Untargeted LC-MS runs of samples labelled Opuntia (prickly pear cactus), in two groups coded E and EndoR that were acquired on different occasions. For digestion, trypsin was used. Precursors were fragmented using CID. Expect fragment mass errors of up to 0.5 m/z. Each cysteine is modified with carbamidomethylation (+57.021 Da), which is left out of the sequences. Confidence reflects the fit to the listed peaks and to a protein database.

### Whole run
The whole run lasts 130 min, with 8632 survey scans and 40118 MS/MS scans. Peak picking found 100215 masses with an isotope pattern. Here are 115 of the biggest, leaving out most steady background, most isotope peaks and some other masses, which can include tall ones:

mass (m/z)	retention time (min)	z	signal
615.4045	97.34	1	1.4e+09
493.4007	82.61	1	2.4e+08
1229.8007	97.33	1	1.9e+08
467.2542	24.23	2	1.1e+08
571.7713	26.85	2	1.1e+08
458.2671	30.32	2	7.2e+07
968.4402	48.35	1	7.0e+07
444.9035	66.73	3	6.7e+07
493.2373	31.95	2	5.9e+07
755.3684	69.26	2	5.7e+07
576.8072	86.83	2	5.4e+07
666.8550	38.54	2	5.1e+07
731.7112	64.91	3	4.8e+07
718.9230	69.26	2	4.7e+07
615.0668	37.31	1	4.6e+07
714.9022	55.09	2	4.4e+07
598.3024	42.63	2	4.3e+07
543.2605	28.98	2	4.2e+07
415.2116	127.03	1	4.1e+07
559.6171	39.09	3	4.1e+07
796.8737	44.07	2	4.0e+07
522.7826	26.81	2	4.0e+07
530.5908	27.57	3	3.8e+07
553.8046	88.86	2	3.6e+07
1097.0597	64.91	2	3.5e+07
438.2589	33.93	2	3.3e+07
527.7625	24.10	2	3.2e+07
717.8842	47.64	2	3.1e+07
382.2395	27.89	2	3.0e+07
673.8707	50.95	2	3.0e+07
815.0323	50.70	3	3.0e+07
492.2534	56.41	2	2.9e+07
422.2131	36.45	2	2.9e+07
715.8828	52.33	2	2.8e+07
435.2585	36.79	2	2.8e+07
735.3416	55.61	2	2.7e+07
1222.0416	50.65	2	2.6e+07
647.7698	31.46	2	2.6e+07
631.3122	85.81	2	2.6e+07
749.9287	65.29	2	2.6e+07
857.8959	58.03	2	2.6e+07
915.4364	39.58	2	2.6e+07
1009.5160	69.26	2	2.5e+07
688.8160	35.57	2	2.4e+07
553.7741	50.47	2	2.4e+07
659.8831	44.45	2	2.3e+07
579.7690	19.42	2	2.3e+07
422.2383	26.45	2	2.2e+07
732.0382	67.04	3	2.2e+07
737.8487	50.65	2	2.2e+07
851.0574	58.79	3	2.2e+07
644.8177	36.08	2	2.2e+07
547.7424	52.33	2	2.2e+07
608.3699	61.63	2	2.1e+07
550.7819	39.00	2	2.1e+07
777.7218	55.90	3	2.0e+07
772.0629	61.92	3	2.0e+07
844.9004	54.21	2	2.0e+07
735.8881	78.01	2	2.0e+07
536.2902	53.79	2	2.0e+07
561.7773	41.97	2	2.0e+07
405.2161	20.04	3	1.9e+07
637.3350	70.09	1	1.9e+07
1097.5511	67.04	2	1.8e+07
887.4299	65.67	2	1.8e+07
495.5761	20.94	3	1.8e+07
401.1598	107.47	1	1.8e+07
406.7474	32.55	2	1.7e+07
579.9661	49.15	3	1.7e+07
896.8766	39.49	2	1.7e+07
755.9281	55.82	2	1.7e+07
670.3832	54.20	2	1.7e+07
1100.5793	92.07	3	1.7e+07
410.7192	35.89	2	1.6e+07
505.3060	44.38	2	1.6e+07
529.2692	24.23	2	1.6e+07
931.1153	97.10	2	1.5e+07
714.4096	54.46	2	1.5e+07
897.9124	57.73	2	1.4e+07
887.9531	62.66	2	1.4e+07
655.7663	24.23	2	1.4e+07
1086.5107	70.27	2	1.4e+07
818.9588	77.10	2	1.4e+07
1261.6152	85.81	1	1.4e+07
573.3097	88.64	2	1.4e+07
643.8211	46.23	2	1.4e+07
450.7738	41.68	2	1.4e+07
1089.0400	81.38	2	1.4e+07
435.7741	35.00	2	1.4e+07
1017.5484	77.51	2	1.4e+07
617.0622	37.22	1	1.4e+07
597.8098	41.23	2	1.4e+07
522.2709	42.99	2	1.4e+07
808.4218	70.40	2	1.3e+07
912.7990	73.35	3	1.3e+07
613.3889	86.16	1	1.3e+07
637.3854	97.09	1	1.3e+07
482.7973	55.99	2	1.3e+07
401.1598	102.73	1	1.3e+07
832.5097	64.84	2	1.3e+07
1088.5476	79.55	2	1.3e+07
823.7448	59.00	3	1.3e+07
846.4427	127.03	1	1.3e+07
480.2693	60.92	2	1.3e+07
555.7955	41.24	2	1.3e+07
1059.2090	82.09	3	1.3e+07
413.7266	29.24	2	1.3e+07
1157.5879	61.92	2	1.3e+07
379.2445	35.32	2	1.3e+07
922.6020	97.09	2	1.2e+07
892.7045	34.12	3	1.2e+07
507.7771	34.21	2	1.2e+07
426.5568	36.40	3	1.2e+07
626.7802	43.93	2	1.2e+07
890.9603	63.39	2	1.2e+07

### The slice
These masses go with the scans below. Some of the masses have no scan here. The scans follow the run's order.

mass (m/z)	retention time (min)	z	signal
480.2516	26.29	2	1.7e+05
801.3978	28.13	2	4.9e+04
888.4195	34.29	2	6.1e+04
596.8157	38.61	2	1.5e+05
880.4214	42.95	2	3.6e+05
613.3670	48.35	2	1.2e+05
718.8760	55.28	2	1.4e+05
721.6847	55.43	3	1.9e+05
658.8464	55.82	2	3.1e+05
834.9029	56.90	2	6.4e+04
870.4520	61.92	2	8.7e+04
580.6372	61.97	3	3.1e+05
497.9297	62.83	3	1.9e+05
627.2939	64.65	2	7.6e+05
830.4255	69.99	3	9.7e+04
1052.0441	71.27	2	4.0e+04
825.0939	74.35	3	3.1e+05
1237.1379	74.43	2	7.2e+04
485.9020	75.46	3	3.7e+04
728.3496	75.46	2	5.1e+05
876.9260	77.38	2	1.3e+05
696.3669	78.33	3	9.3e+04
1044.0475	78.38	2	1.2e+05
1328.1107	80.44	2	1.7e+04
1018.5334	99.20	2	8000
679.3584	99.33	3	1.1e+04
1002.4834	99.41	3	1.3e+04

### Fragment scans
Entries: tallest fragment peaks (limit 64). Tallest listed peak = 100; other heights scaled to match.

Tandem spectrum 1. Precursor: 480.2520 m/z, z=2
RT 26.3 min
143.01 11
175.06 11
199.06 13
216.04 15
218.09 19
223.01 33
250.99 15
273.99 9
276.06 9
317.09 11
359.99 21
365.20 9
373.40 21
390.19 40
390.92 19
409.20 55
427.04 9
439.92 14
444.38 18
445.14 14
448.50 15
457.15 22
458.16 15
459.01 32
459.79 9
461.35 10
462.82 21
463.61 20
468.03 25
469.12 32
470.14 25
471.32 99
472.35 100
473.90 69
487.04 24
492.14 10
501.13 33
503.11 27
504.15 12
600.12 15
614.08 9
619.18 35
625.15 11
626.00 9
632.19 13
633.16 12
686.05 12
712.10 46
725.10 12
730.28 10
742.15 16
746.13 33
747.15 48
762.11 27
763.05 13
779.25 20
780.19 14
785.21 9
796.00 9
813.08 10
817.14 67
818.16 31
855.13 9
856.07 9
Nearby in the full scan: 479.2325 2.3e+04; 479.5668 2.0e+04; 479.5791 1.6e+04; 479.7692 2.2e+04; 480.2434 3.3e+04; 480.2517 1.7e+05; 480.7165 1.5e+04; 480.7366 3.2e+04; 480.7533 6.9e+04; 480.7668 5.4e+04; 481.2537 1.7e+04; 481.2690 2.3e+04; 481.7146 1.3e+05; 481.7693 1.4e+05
Candidate: AAANEWVAK
P(correct): 99%
Fragment assignments: y(2) 218.09; y(3) 317.09; y(4) 503.11; y(5) 632.19; y(6) 746.13; y(7) 817.14; y(7) 2+ 409.20; b(2) 143.01; b(5) 457.15; b(7) 742.15; b(8) 813.08; b(5)-NH3 439.92; b(6)-H2O 625.15; b(7)-NH3 725.10; p-H2O 2+ 471.32; y(7) M+1 818.16

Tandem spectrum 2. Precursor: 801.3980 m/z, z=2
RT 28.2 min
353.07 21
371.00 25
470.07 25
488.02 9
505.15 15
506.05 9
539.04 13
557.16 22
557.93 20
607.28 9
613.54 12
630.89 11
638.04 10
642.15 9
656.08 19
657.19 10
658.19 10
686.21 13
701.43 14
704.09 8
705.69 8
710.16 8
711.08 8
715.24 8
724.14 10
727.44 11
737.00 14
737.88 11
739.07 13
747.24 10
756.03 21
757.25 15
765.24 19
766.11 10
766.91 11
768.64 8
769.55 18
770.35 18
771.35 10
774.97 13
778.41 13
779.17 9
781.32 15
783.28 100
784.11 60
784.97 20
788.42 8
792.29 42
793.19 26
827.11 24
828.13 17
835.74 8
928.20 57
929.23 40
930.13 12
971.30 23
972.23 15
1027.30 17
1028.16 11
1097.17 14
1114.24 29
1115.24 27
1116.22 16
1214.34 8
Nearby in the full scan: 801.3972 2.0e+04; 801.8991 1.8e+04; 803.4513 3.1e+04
Candidate: [+42.0106]-SASTVSVTANHSAATR
P(correct): 99%
Fragment assignments: y(5) 505.15; y(6) 642.15; y(7) 756.03; y(8) 827.11; y(9) 928.20; y(10) 1027.30; y(11) 1114.24; y(12) 2+ 607.28; b(5) 488.02; b(8) 774.97; b(11) 1097.17; y(7)-NH3 739.07; b(4)-H2O 371.00; b(5)-H2O 470.07; b(7)-H2O 656.08; p-H2O 2+ 792.29; b(7)-H2O M+1 657.19; y(9) M+1 929.23; y(10) M+1 1028.16

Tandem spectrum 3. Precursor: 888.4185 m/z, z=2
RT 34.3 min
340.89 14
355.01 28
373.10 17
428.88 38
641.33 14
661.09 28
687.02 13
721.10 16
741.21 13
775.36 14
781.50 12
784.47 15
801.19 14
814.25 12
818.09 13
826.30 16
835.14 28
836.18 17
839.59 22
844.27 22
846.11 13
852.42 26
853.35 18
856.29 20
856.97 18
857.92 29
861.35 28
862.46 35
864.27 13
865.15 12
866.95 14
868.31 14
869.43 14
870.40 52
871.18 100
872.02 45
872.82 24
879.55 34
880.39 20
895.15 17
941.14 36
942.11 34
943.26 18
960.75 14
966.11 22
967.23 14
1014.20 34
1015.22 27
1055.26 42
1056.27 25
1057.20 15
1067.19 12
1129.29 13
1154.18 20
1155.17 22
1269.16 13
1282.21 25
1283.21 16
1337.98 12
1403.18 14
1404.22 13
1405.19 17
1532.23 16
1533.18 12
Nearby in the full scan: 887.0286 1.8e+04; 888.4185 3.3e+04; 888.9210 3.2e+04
Candidate: VNM[+15.9949]TCVNPESGVVEPK
P(correct): 90%
Fragment assignments: y(3) 373.10; y(8) 844.27; y(9) 941.14; y(10) 1055.26; y(11) 1154.18; b(6) 721.10; b(7) 835.14; y(3)-H2O 355.01; y(8)-H2O 826.30; b(7)-NH3 818.09; p-H2O 2+ 879.55; b(7) M+1 836.18; y(10) M+1 1056.27

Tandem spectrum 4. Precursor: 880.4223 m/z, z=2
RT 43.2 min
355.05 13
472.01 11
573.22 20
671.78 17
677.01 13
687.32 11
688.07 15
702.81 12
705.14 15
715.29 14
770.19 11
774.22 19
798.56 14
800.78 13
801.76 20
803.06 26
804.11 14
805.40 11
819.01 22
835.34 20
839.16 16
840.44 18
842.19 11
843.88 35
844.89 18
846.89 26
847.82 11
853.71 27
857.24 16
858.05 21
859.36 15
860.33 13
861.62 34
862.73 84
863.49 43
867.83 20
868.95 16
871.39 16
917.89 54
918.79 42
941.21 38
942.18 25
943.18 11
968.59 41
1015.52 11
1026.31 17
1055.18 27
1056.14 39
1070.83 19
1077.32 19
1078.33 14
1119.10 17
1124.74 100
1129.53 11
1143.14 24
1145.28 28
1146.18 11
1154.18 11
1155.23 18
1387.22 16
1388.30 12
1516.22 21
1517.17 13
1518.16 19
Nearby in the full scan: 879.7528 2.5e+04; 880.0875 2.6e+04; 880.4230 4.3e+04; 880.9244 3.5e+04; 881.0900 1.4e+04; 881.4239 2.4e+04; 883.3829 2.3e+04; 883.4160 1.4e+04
Compared with scan 3, the neutral mass is about 15.99 Da lighter. The peaks in common include that scan's y(9), y(10) and y(11). Shifted by that mass: that scan's b(6) to 705.14, b(7) to 819.01.
Candidate: VNMTCVNPESGVVEPK
P(correct): 99%
Fragment assignments: y(4) 472.01; y(7) 715.29; y(9) 941.21; y(10) 1055.18; y(11) 1154.18; b(6) 705.14; b(7) 819.01; b(13) 1387.22; b(14) 1516.22; b(6)-NH3 688.07; a(6) 677.01; p-H2O 2+ 871.39; y(9) M+1 942.18; b(13) M+1 1388.30; b(14) M+1 1517.17

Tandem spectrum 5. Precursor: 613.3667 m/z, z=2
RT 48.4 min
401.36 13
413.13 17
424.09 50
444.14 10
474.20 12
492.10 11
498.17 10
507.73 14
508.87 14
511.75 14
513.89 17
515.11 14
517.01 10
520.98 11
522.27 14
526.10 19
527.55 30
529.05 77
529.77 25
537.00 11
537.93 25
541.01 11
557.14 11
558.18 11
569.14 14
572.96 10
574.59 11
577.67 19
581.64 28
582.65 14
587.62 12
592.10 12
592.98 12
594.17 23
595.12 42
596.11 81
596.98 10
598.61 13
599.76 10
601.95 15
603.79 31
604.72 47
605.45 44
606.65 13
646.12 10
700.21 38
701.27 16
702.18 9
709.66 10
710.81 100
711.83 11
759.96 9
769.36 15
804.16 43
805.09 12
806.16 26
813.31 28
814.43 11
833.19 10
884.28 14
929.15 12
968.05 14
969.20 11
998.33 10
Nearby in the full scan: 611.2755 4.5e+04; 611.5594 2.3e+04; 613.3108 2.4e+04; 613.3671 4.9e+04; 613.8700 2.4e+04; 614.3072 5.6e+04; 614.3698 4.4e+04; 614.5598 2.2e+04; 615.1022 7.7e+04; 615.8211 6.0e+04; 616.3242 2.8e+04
Candidate: INNAIGQALLAK
P(correct): 45%
Next best: LNGQITPNLKK (confidence 10%)
Fragment assignments (first sequence): y(4) 444.14; y(7) 700.21; y(8) 813.31; y(9) 884.28; y(10) 998.33; b(4) 413.13; b(5) 526.10; a(5) or y(5)-NH3 498.17; y(7) M+1 701.27; y(8) M+1 814.43

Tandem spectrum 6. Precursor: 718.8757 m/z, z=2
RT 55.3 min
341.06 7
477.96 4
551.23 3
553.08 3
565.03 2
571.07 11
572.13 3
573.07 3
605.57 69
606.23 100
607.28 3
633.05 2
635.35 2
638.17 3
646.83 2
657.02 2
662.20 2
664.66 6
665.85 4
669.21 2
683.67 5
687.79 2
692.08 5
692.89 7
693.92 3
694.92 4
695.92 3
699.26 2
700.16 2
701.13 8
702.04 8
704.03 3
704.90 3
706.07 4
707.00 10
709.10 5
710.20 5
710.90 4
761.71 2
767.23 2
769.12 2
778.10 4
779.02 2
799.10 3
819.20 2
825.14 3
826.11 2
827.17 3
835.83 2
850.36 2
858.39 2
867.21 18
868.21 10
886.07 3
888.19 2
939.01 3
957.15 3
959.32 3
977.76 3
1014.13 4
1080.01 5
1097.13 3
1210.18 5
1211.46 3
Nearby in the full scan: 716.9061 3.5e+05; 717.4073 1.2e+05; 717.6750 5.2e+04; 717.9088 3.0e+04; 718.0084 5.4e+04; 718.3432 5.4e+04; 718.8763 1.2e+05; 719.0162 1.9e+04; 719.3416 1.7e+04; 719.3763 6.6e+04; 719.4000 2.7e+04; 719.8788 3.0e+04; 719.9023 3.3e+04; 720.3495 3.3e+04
Candidate: ILPVGASSFSEAMK
P(correct): 95%
Fragment assignments: y(4) 477.96; y(5) 565.03; y(7) 799.10; y(8) 886.07; y(9) 957.15; y(10) 1014.13; y(12) 1210.18; y(12) 2+ 606.23; b(6) 551.23; b(7) 638.17; b(10) 959.32; b(8)-H2O 707.00

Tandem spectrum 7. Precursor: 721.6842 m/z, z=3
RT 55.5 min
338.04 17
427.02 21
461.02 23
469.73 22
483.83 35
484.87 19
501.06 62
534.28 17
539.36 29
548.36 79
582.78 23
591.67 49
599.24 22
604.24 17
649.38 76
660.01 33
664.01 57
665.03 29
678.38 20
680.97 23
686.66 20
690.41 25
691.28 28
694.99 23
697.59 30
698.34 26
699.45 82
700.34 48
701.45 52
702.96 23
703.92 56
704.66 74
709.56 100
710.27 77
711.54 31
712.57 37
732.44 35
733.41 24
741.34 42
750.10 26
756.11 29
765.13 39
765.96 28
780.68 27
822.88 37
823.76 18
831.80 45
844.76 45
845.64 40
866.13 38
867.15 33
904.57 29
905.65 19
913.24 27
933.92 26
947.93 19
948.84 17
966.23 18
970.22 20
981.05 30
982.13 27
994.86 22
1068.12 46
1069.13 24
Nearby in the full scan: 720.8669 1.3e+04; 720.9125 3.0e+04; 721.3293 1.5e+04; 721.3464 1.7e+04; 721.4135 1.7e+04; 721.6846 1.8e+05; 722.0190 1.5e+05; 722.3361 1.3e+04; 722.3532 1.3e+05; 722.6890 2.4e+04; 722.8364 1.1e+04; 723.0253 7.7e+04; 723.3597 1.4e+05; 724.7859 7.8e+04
Candidate: IHYATIGPLESDTTYYYR
P(correct): 99%
Fragment assignments: y(2) 338.04; y(3) 501.06; y(4) 664.01; y(5) 765.13; y(6) 866.13; y(7) 981.05; y(8) 1068.12; y(9) 2+ 599.24; y(11) 2+ 704.66; y(12) 2+ 732.44; b(7) 756.11; b(8) 2+ 427.02; b(9) 966.23; b(9) 2+ 483.83; b(10) 2+ 548.36; b(11) 2+ 591.67; b(12) 2+ 649.38; b(14) 2+ 750.10; b(15) 2+ 831.80; b(16) 2+ 913.24; b(17) 2+ 994.86; b(11)-H2O 2+ 582.78; b(13) 2+ or b(6) 699.45; y(4) M+1 665.03; y(8) M+1 1069.13

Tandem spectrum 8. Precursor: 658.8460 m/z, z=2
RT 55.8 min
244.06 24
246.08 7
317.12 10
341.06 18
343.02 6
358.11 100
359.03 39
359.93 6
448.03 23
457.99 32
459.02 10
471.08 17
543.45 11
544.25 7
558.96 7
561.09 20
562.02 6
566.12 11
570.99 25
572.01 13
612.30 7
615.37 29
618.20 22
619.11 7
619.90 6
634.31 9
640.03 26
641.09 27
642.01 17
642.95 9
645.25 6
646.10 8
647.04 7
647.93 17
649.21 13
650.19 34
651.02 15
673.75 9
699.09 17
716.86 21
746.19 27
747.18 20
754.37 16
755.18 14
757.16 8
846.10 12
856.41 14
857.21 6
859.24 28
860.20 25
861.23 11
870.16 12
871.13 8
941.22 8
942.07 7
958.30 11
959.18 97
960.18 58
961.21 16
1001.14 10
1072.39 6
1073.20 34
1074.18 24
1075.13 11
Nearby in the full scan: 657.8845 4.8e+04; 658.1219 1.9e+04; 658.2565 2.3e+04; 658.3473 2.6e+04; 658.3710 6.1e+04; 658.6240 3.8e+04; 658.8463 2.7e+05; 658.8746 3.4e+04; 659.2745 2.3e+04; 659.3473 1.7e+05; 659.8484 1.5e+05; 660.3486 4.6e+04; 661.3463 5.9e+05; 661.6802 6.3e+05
Candidate: DDQVIQFINPK
P(correct): 99%
Fragment assignments: y(2) 244.06; y(3) 358.11; y(4) 471.08; y(5) 618.20; y(6) 746.19; y(7) 859.24; y(8) 958.30; b(4) 457.99; b(5) 570.99; b(6) 699.09; b(7) 846.10; b(8) 959.18; b(9) 1073.20; b(8)-H2O 941.22; y(3)-NH3 or b(3)-H2O 341.06; b(4) M+1 459.02; b(5) M+1 572.01; y(5) M+1 619.11; b(8)-H2O M+1 942.07; b(8) M+1 960.18; b(9) M+1 1074.18

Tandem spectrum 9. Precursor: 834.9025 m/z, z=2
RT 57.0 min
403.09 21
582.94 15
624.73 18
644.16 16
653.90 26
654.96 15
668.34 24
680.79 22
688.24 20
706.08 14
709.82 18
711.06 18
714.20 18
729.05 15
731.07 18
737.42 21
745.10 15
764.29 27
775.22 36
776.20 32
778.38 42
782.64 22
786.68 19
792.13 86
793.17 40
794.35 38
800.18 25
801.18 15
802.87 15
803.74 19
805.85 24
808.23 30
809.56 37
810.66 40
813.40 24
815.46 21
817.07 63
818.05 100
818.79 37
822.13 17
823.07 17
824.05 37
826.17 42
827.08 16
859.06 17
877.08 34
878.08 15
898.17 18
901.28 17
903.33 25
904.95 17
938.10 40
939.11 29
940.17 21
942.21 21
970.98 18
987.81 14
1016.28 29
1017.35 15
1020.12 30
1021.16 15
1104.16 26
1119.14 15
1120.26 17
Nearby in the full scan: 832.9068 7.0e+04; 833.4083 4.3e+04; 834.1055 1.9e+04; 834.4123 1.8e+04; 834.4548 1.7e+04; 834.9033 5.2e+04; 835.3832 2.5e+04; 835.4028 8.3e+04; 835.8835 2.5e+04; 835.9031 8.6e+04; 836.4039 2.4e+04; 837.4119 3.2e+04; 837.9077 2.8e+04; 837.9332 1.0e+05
Candidate: FSSVEVDLPAMM[+15.9949]AQK
P(correct): 45%
Next best: FSSVEVDLPAM[+15.9949]MAQK (confidence 45%)
Fragment assignments (first sequence): y(7) 792.13; y(9) 1020.12; y(10) 1119.14; y(11) 2+ 624.73; b(7) 764.29; b(8) 877.08; b(4)-H2O 403.09; y(7) M+1 793.17; b(8) M+1 878.08; y(9) M+1 1021.16

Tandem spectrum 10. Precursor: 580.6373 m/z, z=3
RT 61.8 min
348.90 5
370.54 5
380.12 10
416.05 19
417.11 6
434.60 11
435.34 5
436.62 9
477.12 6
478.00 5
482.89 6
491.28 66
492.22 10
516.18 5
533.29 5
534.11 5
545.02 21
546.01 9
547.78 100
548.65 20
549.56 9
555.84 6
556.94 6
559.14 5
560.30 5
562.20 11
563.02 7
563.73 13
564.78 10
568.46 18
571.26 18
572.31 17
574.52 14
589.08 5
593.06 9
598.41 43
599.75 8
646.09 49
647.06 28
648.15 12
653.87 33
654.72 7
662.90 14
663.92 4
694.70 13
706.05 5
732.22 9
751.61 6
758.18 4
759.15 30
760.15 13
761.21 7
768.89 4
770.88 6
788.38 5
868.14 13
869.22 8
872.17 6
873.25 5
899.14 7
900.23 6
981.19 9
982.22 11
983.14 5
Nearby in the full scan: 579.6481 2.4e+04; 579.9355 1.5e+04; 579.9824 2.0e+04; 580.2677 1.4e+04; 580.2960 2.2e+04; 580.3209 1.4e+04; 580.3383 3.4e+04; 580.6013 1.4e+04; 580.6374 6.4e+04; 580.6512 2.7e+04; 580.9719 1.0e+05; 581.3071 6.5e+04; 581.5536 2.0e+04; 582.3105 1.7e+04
Candidate: HLNLDFQLITEPDGK
P(correct): 99%
Fragment assignments: y(4) 416.05; y(5) 545.02; y(6) 646.09; y(7) 759.15; y(7) 2+ 380.12; y(8) 2+ 436.62; b(5) 593.06; b(6) 2+ 370.54; b(7) 868.14; b(7) 2+ 434.60; b(8) 981.19; b(8) 2+ 491.28; b(9) 2+ 547.78; b(10) 2+ 598.41; b(11) 2+ 662.90; b(13) 2+ 768.89; b(11)-H2O 2+ 653.87; y(4) M+1 417.11; y(5) M+1 546.01; y(7) M+1 760.15; b(7) M+1 869.22

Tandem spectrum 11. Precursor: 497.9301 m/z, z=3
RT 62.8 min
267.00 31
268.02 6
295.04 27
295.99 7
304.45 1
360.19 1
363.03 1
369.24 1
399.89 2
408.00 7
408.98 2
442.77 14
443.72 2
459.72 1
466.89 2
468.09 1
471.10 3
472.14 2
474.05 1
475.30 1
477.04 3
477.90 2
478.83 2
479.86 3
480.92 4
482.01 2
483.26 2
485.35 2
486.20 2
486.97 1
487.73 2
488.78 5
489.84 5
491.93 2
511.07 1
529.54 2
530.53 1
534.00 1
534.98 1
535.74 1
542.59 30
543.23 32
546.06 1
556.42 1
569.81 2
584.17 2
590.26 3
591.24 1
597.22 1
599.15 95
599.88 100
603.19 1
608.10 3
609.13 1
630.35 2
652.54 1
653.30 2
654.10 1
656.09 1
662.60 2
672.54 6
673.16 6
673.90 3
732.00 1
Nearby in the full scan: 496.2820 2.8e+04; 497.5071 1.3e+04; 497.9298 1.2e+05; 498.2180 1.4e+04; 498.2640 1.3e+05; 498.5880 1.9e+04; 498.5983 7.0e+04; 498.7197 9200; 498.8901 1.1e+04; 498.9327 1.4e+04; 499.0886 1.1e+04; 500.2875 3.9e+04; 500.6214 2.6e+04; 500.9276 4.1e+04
Candidate: FFISLFEHPAQR
P(correct): 99%
Fragment assignments: y(4) 471.10; y(9) 2+ 543.23; y(10) 2+ 599.15; b(2) 295.04; b(3) 408.00; b(4)-H2O 477.04; a(2) 267.00; y(7) 2+ or b(7) 2+ 442.77; b(3) M+1 408.98

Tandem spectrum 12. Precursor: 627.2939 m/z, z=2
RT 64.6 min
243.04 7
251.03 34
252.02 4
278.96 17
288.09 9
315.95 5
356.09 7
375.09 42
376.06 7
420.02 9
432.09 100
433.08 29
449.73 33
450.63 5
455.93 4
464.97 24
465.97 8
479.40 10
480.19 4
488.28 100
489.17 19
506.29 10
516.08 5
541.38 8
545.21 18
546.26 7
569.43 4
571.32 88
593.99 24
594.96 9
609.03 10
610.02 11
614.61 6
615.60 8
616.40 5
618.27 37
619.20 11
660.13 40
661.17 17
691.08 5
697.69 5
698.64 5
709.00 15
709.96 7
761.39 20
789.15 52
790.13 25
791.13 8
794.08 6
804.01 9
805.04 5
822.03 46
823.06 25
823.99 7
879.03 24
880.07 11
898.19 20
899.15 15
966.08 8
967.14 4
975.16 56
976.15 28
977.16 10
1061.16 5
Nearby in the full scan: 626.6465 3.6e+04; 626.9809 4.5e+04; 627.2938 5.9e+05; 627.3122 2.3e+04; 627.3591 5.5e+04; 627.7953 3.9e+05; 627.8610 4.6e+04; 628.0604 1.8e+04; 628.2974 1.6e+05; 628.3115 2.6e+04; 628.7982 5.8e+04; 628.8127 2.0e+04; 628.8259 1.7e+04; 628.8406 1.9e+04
Candidate: DYWEDIGSLR
P(correct): 99%
Fragment assignments: y(2) 288.09; y(3) 375.09; y(4) 432.09; y(5) 545.21; y(6) 660.13; y(7) 789.15; y(8) 975.16; y(8) 2+ 488.28; b(2) 278.96; b(3) 464.97; b(4) 593.99; b(5) 709.00; b(6) 822.03; b(7) 879.03; b(8) 966.08; b(5)-H2O 691.08; b(6)-H2O 804.01; b(9)-H2O 1061.16; a(2) 251.03; a(6) 794.08; p-H2O 2+ 618.27; y(3) M+1 376.06; y(4) M+1 433.08; b(3) M+1 465.97; y(5) M+1 546.26; b(4) M+1 594.96; y(6) M+1 661.17; b(5) M+1 709.96; y(7) M+1 790.13; b(6)-H2O M+1 805.04; b(6) M+1 823.06; b(7) M+1 880.07; b(8) M+1 967.14; y(8) M+1 976.15

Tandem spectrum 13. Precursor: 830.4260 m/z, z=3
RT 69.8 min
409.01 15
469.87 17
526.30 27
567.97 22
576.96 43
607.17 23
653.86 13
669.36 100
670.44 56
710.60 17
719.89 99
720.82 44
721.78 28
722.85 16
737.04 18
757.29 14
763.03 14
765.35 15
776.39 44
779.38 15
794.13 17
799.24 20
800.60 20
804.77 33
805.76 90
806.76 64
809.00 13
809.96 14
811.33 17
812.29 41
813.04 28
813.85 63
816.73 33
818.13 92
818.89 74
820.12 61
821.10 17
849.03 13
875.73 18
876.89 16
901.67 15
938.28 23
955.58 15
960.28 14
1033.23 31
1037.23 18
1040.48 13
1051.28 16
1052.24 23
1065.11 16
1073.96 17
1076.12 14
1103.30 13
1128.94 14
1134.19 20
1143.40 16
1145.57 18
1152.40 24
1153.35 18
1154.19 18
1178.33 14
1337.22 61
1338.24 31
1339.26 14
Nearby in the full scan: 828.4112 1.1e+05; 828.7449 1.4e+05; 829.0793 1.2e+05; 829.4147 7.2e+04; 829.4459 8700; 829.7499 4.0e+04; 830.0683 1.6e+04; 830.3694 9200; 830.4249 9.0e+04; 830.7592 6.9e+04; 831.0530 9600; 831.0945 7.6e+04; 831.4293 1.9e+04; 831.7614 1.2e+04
Candidate: IASAPSNVVVLTPDNFQEVVM[+15.9949]DK
P(correct): 90%
Fragment assignments: y(3) 409.01; y(5) 607.17; y(11) 1337.22; y(11) 2+ 669.36; y(12) 2+ 719.89; y(13) 2+ 776.39; y(15) 2+ 875.73; y(19) 2+ 1073.96; b(10) 938.28; b(11) 1051.28; b(11) 2+ 526.30; b(12) 1152.40; b(12) 2+ 576.96; b(16) 2+ 813.85; b(12) M+1 1153.35; y(11) M+1 1338.24

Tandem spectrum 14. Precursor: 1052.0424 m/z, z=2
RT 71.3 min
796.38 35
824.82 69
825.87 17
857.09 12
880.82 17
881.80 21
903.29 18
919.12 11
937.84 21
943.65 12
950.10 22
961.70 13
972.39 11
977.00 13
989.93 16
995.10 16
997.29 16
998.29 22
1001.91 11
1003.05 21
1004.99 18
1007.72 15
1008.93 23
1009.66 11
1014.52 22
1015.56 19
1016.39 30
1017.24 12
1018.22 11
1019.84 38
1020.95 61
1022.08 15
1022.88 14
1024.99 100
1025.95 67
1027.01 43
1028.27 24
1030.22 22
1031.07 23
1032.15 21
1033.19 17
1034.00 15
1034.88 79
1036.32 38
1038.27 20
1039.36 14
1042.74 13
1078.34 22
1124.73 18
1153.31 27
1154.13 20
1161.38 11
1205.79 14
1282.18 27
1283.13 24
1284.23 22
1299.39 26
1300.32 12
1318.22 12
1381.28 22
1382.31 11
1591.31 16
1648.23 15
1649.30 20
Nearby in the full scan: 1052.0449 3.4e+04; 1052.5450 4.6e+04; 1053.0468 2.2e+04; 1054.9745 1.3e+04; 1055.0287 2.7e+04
Candidate: LDLIGPIVEQPEYNM[+15.9949]LSR
P(correct): 95%
Fragment assignments: y(8) 1024.99; y(9) 1153.31; y(10) 1282.18; y(11) 1381.28; y(13) 1591.31; y(13) 2+ 796.38; y(14) 2+ 824.82; y(16) 2+ 937.84; b(9) 950.10; b(10) 1078.34; p-H2O 2+ 1042.74; y(8) M+1 1025.95; y(9) M+1 1154.13; y(10) M+1 1283.13; y(11) M+1 1382.31

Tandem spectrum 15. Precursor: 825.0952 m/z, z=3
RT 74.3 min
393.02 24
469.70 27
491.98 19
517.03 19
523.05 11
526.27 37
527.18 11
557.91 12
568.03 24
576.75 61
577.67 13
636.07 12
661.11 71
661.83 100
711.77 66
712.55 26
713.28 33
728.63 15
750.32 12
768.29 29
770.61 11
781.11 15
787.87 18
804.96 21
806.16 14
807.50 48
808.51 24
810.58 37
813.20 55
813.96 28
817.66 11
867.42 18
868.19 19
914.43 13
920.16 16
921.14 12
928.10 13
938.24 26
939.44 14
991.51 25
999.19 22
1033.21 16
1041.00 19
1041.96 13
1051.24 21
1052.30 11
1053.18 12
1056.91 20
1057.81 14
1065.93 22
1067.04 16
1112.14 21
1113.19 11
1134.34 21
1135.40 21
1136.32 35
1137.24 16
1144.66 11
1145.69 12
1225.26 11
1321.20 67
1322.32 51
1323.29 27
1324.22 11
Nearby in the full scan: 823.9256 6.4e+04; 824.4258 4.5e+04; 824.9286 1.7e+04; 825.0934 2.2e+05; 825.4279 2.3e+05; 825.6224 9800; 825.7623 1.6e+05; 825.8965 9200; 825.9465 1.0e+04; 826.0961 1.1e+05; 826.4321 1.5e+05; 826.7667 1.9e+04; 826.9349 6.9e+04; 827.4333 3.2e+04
Against scan 13, the neutral mass is about 15.99 Da lighter. Shared peaks include that scan's b(10), b(11), b(11) 2+ and b(12) 2+. Moved by the same mass, divided by the ion's charge: that scan's y(3) to 393.02, y(11) to 1321.20, y(11) 2+ to 661.11, y(12) 2+ to 711.77, y(13) 2+ to 768.29.
Candidate: IASAPSNVVVLTPDNFQEVVMDK
P(correct): 90%
Fragment assignments: y(3) 393.02; y(4) 491.98; y(11) 1321.20; y(11) 2+ 661.11; y(12) 2+ 711.77; y(13) 2+ 768.29; y(14) 2+ 817.66; y(15) 2+ 867.42; y(19) 2+ 1065.93; y(21) 2+ 1144.66; b(10) 938.24; b(11) 1051.24; b(11) 2+ 526.27; b(12) 2+ 576.75; b(16) 2+ 813.20; b(19) 2+ 991.51; b(20) 2+ 1041.00; b(10)-H2O 920.16; b(10)-H2O M+1 921.14; b(10) M+1 939.44; b(11) M+1 1052.30; y(11) M+1 1322.32

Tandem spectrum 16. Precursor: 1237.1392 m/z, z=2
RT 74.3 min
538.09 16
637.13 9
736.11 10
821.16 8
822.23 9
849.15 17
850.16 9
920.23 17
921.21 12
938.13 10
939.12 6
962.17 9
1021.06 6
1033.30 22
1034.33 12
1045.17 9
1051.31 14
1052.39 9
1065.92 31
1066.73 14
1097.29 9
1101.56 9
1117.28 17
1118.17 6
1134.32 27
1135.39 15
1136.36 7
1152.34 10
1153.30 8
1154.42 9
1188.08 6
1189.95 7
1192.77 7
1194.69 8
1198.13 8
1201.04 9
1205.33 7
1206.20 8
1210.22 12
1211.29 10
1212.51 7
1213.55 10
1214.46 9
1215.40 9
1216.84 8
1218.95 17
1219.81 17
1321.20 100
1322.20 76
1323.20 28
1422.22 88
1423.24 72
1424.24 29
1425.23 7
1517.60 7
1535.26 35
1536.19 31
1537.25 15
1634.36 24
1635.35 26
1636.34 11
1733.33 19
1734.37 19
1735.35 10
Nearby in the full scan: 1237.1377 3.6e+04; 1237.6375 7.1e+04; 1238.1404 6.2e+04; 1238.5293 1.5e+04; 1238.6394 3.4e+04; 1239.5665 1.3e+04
Same neutral mass as scan 15, at another charge and at about the same time. The peaks in common include scan 15's b(10), b(11), y(11) and y(19) 2+.
Candidate: IASAPSNVVVLTPDNFQEVVMDK
P(correct): 90%
Fragment assignments: y(11) 1321.20; y(12) 1422.22; y(13) 1535.26; y(14) 1634.36; y(19) 2+ 1065.92; b(10) 938.13; b(11) 1051.31; b(12) 1152.34; y(10)-H2O 1206.20; y(13)-H2O 1517.60; b(9)-H2O 821.16; b(9)-NH3 822.23; b(10)-H2O 920.23; b(11)-H2O 1033.30; b(12)-H2O 1134.32; b(10) M+1 939.12; b(11)-H2O M+1 1034.33; b(11) M+1 1052.39; b(12)-H2O M+1 1135.39; b(12) M+1 1153.30; y(11) M+1 1322.20; y(12) M+1 1423.24; y(13) M+1 1536.19; y(14) M+1 1635.35

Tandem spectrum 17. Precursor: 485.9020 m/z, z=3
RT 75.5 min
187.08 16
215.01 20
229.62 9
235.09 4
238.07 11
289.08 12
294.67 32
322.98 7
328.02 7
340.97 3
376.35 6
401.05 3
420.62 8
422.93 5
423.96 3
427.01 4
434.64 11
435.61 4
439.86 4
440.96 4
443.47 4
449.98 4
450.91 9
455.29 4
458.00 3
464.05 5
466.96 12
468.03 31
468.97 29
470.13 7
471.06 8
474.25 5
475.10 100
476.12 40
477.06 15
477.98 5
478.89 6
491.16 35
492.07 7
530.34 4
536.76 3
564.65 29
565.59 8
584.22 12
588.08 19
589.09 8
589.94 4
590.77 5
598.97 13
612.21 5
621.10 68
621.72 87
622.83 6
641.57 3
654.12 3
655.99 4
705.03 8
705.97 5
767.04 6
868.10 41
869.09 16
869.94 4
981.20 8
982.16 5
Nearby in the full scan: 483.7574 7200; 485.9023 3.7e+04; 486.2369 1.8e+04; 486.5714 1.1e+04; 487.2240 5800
Candidate: DVIFDDYLWNR
P(correct): 99%
Fragment assignments: y(2) 289.08; y(4) 588.08; y(4) 2+ 294.67; y(8) 2+ 564.65; y(9) 2+ 621.72; b(2) 215.01; b(3) 328.02; b(6) 705.03; b(7) 868.10; b(7) 2+ 434.64; b(9) 2+ 584.22; a(2) 187.08; y(3) 2+ or b(4) 2+ 238.07; y(3) or b(4) 475.10; y(7) 2+ or b(8) 2+ 491.16; y(4) M+1 589.09; b(7) M+1 869.09

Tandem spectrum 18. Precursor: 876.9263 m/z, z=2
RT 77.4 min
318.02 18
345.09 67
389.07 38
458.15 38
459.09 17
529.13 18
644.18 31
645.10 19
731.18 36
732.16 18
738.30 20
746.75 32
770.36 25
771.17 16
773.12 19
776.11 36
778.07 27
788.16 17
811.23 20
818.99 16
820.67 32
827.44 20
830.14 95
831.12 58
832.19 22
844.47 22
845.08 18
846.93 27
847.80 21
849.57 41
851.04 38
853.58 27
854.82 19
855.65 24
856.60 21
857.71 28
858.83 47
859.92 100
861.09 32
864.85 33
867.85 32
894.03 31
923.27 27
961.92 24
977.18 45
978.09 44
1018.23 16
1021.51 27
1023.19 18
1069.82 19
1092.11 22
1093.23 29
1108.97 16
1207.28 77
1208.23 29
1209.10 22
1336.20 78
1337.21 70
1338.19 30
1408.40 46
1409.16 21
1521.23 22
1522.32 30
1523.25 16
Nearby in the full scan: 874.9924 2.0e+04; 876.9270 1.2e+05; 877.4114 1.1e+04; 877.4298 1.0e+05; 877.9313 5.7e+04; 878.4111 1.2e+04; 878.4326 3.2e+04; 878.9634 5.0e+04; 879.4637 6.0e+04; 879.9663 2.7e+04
Candidate: LFGVEDDFGEDAILGR
P(correct): 99%
Fragment assignments: y(3) 345.09; y(4) 458.15; y(5) 529.13; y(6) 644.18; y(7) 773.12; y(8) 830.14; y(9) 977.18; y(10) 1092.11; y(11) 1207.28; y(12) 1336.20; y(14) 2+ 746.75; y(15) 2+ 820.67; b(3) 318.02; b(7) 776.11; b(8) 923.27; b(13) 1408.40; a(4) 389.07; p-H2O 2+ 867.85; y(8) M+1 831.12; y(11) M+1 1208.23; y(12) M+1 1337.21

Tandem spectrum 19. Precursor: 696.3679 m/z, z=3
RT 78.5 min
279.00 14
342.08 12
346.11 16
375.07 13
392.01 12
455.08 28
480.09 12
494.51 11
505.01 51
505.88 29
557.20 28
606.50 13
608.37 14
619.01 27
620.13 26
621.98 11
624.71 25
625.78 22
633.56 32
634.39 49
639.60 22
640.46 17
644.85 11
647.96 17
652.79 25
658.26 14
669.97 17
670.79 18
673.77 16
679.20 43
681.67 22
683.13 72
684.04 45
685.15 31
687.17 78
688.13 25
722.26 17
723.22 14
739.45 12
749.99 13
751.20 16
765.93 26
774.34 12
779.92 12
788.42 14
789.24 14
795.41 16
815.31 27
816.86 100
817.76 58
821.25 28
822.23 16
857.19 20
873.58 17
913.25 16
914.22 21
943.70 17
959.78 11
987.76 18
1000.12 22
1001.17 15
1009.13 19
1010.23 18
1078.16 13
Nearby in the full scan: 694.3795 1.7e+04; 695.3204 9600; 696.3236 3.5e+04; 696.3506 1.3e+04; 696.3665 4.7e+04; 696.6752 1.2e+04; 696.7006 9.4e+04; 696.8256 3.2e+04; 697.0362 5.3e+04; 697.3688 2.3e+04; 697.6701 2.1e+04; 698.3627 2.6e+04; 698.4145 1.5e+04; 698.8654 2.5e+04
Against scan 14, this peptide measures about 15.99 Da lighter. Shifted by that mass, divided by the ion's charge: scan 14's y(8) to 1009.13, y(13) 2+ to 788.42, y(14) 2+ to 816.86.
Candidate: LDLIGPIVEQPEYNMLSR
P(correct): 99%
Fragment assignments: y(3) 375.07; y(8) 1009.13; y(8) 2+ 505.01; y(10) 2+ 633.56; y(11) 2+ 683.13; y(13) 2+ 788.42; y(14) 2+ 816.86; y(15) 2+ 873.58; b(3) 342.08; b(4) 455.08; b(7) 722.26; b(8) 821.25; b(12) 2+ 652.79; b(16) 2+ 913.25; b(8) M+1 822.23

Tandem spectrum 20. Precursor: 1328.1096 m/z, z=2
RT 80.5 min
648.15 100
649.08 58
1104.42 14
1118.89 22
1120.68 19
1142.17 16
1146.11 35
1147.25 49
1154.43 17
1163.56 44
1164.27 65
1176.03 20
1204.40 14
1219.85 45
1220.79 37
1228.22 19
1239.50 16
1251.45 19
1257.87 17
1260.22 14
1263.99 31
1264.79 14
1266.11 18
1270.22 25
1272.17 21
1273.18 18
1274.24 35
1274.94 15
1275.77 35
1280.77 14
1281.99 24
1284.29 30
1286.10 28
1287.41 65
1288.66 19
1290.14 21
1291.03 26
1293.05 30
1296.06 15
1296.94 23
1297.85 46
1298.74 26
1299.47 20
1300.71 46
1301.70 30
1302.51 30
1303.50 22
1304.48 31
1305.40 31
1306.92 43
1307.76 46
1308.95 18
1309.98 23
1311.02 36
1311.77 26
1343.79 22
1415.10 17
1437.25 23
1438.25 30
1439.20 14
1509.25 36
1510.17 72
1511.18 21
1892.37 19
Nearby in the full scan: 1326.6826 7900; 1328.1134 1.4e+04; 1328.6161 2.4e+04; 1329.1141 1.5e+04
Candidate: unassigned

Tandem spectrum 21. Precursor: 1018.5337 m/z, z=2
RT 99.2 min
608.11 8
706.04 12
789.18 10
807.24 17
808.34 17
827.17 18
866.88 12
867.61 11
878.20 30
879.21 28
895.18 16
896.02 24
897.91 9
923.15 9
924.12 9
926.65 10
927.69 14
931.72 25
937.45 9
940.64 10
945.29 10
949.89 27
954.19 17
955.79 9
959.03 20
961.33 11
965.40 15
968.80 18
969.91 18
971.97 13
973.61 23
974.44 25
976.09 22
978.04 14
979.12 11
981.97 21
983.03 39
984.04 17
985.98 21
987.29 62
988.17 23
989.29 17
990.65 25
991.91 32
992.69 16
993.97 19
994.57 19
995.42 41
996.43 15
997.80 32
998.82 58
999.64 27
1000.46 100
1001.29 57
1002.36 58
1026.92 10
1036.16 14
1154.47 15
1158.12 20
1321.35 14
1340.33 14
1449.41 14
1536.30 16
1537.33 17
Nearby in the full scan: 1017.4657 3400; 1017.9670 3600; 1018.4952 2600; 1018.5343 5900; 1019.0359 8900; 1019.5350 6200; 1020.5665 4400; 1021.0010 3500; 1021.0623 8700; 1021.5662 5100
Candidate: VFGPVSEEEAIATVLEAFK
P(correct): 90%
Fragment assignments: y(7) 807.24; y(8) 878.20; y(16) 2+ 866.88; b(8)-H2O 827.17; b(9) or y(9)-NH3 974.44

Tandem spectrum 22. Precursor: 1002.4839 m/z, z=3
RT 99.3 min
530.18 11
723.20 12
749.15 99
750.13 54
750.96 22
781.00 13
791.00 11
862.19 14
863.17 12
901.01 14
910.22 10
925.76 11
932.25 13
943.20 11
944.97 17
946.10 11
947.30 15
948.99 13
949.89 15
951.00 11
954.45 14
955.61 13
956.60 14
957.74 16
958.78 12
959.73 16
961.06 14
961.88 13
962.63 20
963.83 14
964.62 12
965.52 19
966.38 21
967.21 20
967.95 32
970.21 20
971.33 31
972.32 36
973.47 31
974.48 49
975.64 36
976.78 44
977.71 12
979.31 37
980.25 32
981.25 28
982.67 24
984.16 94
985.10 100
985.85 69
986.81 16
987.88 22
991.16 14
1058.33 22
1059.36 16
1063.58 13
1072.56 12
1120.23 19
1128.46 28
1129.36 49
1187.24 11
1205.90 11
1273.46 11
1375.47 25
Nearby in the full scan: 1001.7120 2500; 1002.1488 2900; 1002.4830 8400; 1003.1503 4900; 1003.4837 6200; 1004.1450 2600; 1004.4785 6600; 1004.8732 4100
Candidate: TLCEDGDPMDVLVLMQEPVIPGCFLR with an M+1 precursor
P(correct): 50%
Next best: TLCEDGDPMDVLVLMQ[+0.9840]EPVIPGCFLR (confidence 10%)
Fragment assignments (first sequence): y(6) 749.15; b(20) 2+ 1128.46; b(22) 2+ 1205.90; y(6) M+1 750.13

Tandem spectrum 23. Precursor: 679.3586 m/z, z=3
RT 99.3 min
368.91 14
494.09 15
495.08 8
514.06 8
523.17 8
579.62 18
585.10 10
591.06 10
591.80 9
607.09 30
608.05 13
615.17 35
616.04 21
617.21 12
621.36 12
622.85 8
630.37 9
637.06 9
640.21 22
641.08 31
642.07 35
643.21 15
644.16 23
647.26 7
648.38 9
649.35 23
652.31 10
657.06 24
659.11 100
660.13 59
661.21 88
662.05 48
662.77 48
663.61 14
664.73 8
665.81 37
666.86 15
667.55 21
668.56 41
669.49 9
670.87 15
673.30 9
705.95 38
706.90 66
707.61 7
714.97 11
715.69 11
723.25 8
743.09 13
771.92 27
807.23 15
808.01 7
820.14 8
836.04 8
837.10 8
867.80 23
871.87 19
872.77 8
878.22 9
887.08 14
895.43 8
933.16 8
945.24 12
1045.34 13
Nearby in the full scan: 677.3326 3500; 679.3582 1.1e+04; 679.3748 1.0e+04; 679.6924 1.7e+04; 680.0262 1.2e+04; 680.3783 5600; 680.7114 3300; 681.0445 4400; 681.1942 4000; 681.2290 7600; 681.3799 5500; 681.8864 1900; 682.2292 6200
Candidate: VFGPVSEEEAIATVLEAFK
P(correct): 90%
Fragment assignments: y(4) 494.09; y(5) 607.09; y(7) 807.23; y(8) 878.22; y(12) 2+ 661.21; y(17) 2+ 895.43; b(10) 1045.34; b(11) 2+ 579.62; b(12) 2+ 615.17; b(13) 2+ 665.81; b(15) 2+ 771.92; b(17) 2+ 871.87; b(18) 2+ 945.24; b(10)-H2O 2+ 514.06; p-H2O 3+ 673.30; y(5) M+1 608.05

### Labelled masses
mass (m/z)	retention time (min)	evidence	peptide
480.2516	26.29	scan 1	AAANEWVAK
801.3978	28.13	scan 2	[+42.0106]-SASTVSVTANHSAATR
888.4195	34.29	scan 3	VNM[+15.9949]TCVNPESGVVEPK
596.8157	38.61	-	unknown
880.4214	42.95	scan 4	VNMTCVNPESGVVEPK
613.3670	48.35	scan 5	INNAIGQALLAK (only a guess)
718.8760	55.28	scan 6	ILPVGASSFSEAMK
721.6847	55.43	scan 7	IHYATIGPLESDTTYYYR
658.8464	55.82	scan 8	DDQVIQFINPK
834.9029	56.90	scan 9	FSSVEVDLPAMM[+15.9949]AQK (site uncertain)
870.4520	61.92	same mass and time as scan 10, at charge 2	HLNLDFQLITEPDGK
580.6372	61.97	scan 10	HLNLDFQLITEPDGK
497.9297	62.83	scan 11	FFISLFEHPAQR
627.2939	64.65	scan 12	DYWEDIGSLR
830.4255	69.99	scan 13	IASAPSNVVVLTPDNFQEVVM[+15.9949]DK
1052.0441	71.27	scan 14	LDLIGPIVEQPEYNM[+15.9949]LSR
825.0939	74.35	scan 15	IASAPSNVVVLTPDNFQEVVMDK
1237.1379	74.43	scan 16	IASAPSNVVVLTPDNFQEVVMDK
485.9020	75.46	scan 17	DVIFDDYLWNR
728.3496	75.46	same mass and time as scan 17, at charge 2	DVIFDDYLWNR
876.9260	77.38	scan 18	LFGVEDDFGEDAILGR
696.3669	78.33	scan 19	LDLIGPIVEQPEYNMLSR
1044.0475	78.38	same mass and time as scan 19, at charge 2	LDLIGPIVEQPEYNMLSR
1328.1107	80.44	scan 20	unknown
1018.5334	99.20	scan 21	VFGPVSEEEAIATVLEAFK
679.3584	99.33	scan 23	VFGPVSEEEAIATVLEAFK
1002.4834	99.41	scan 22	TLCEDGDPMDVLVLMQEPVIPGCFLR with an M+1 precursor (only a guess)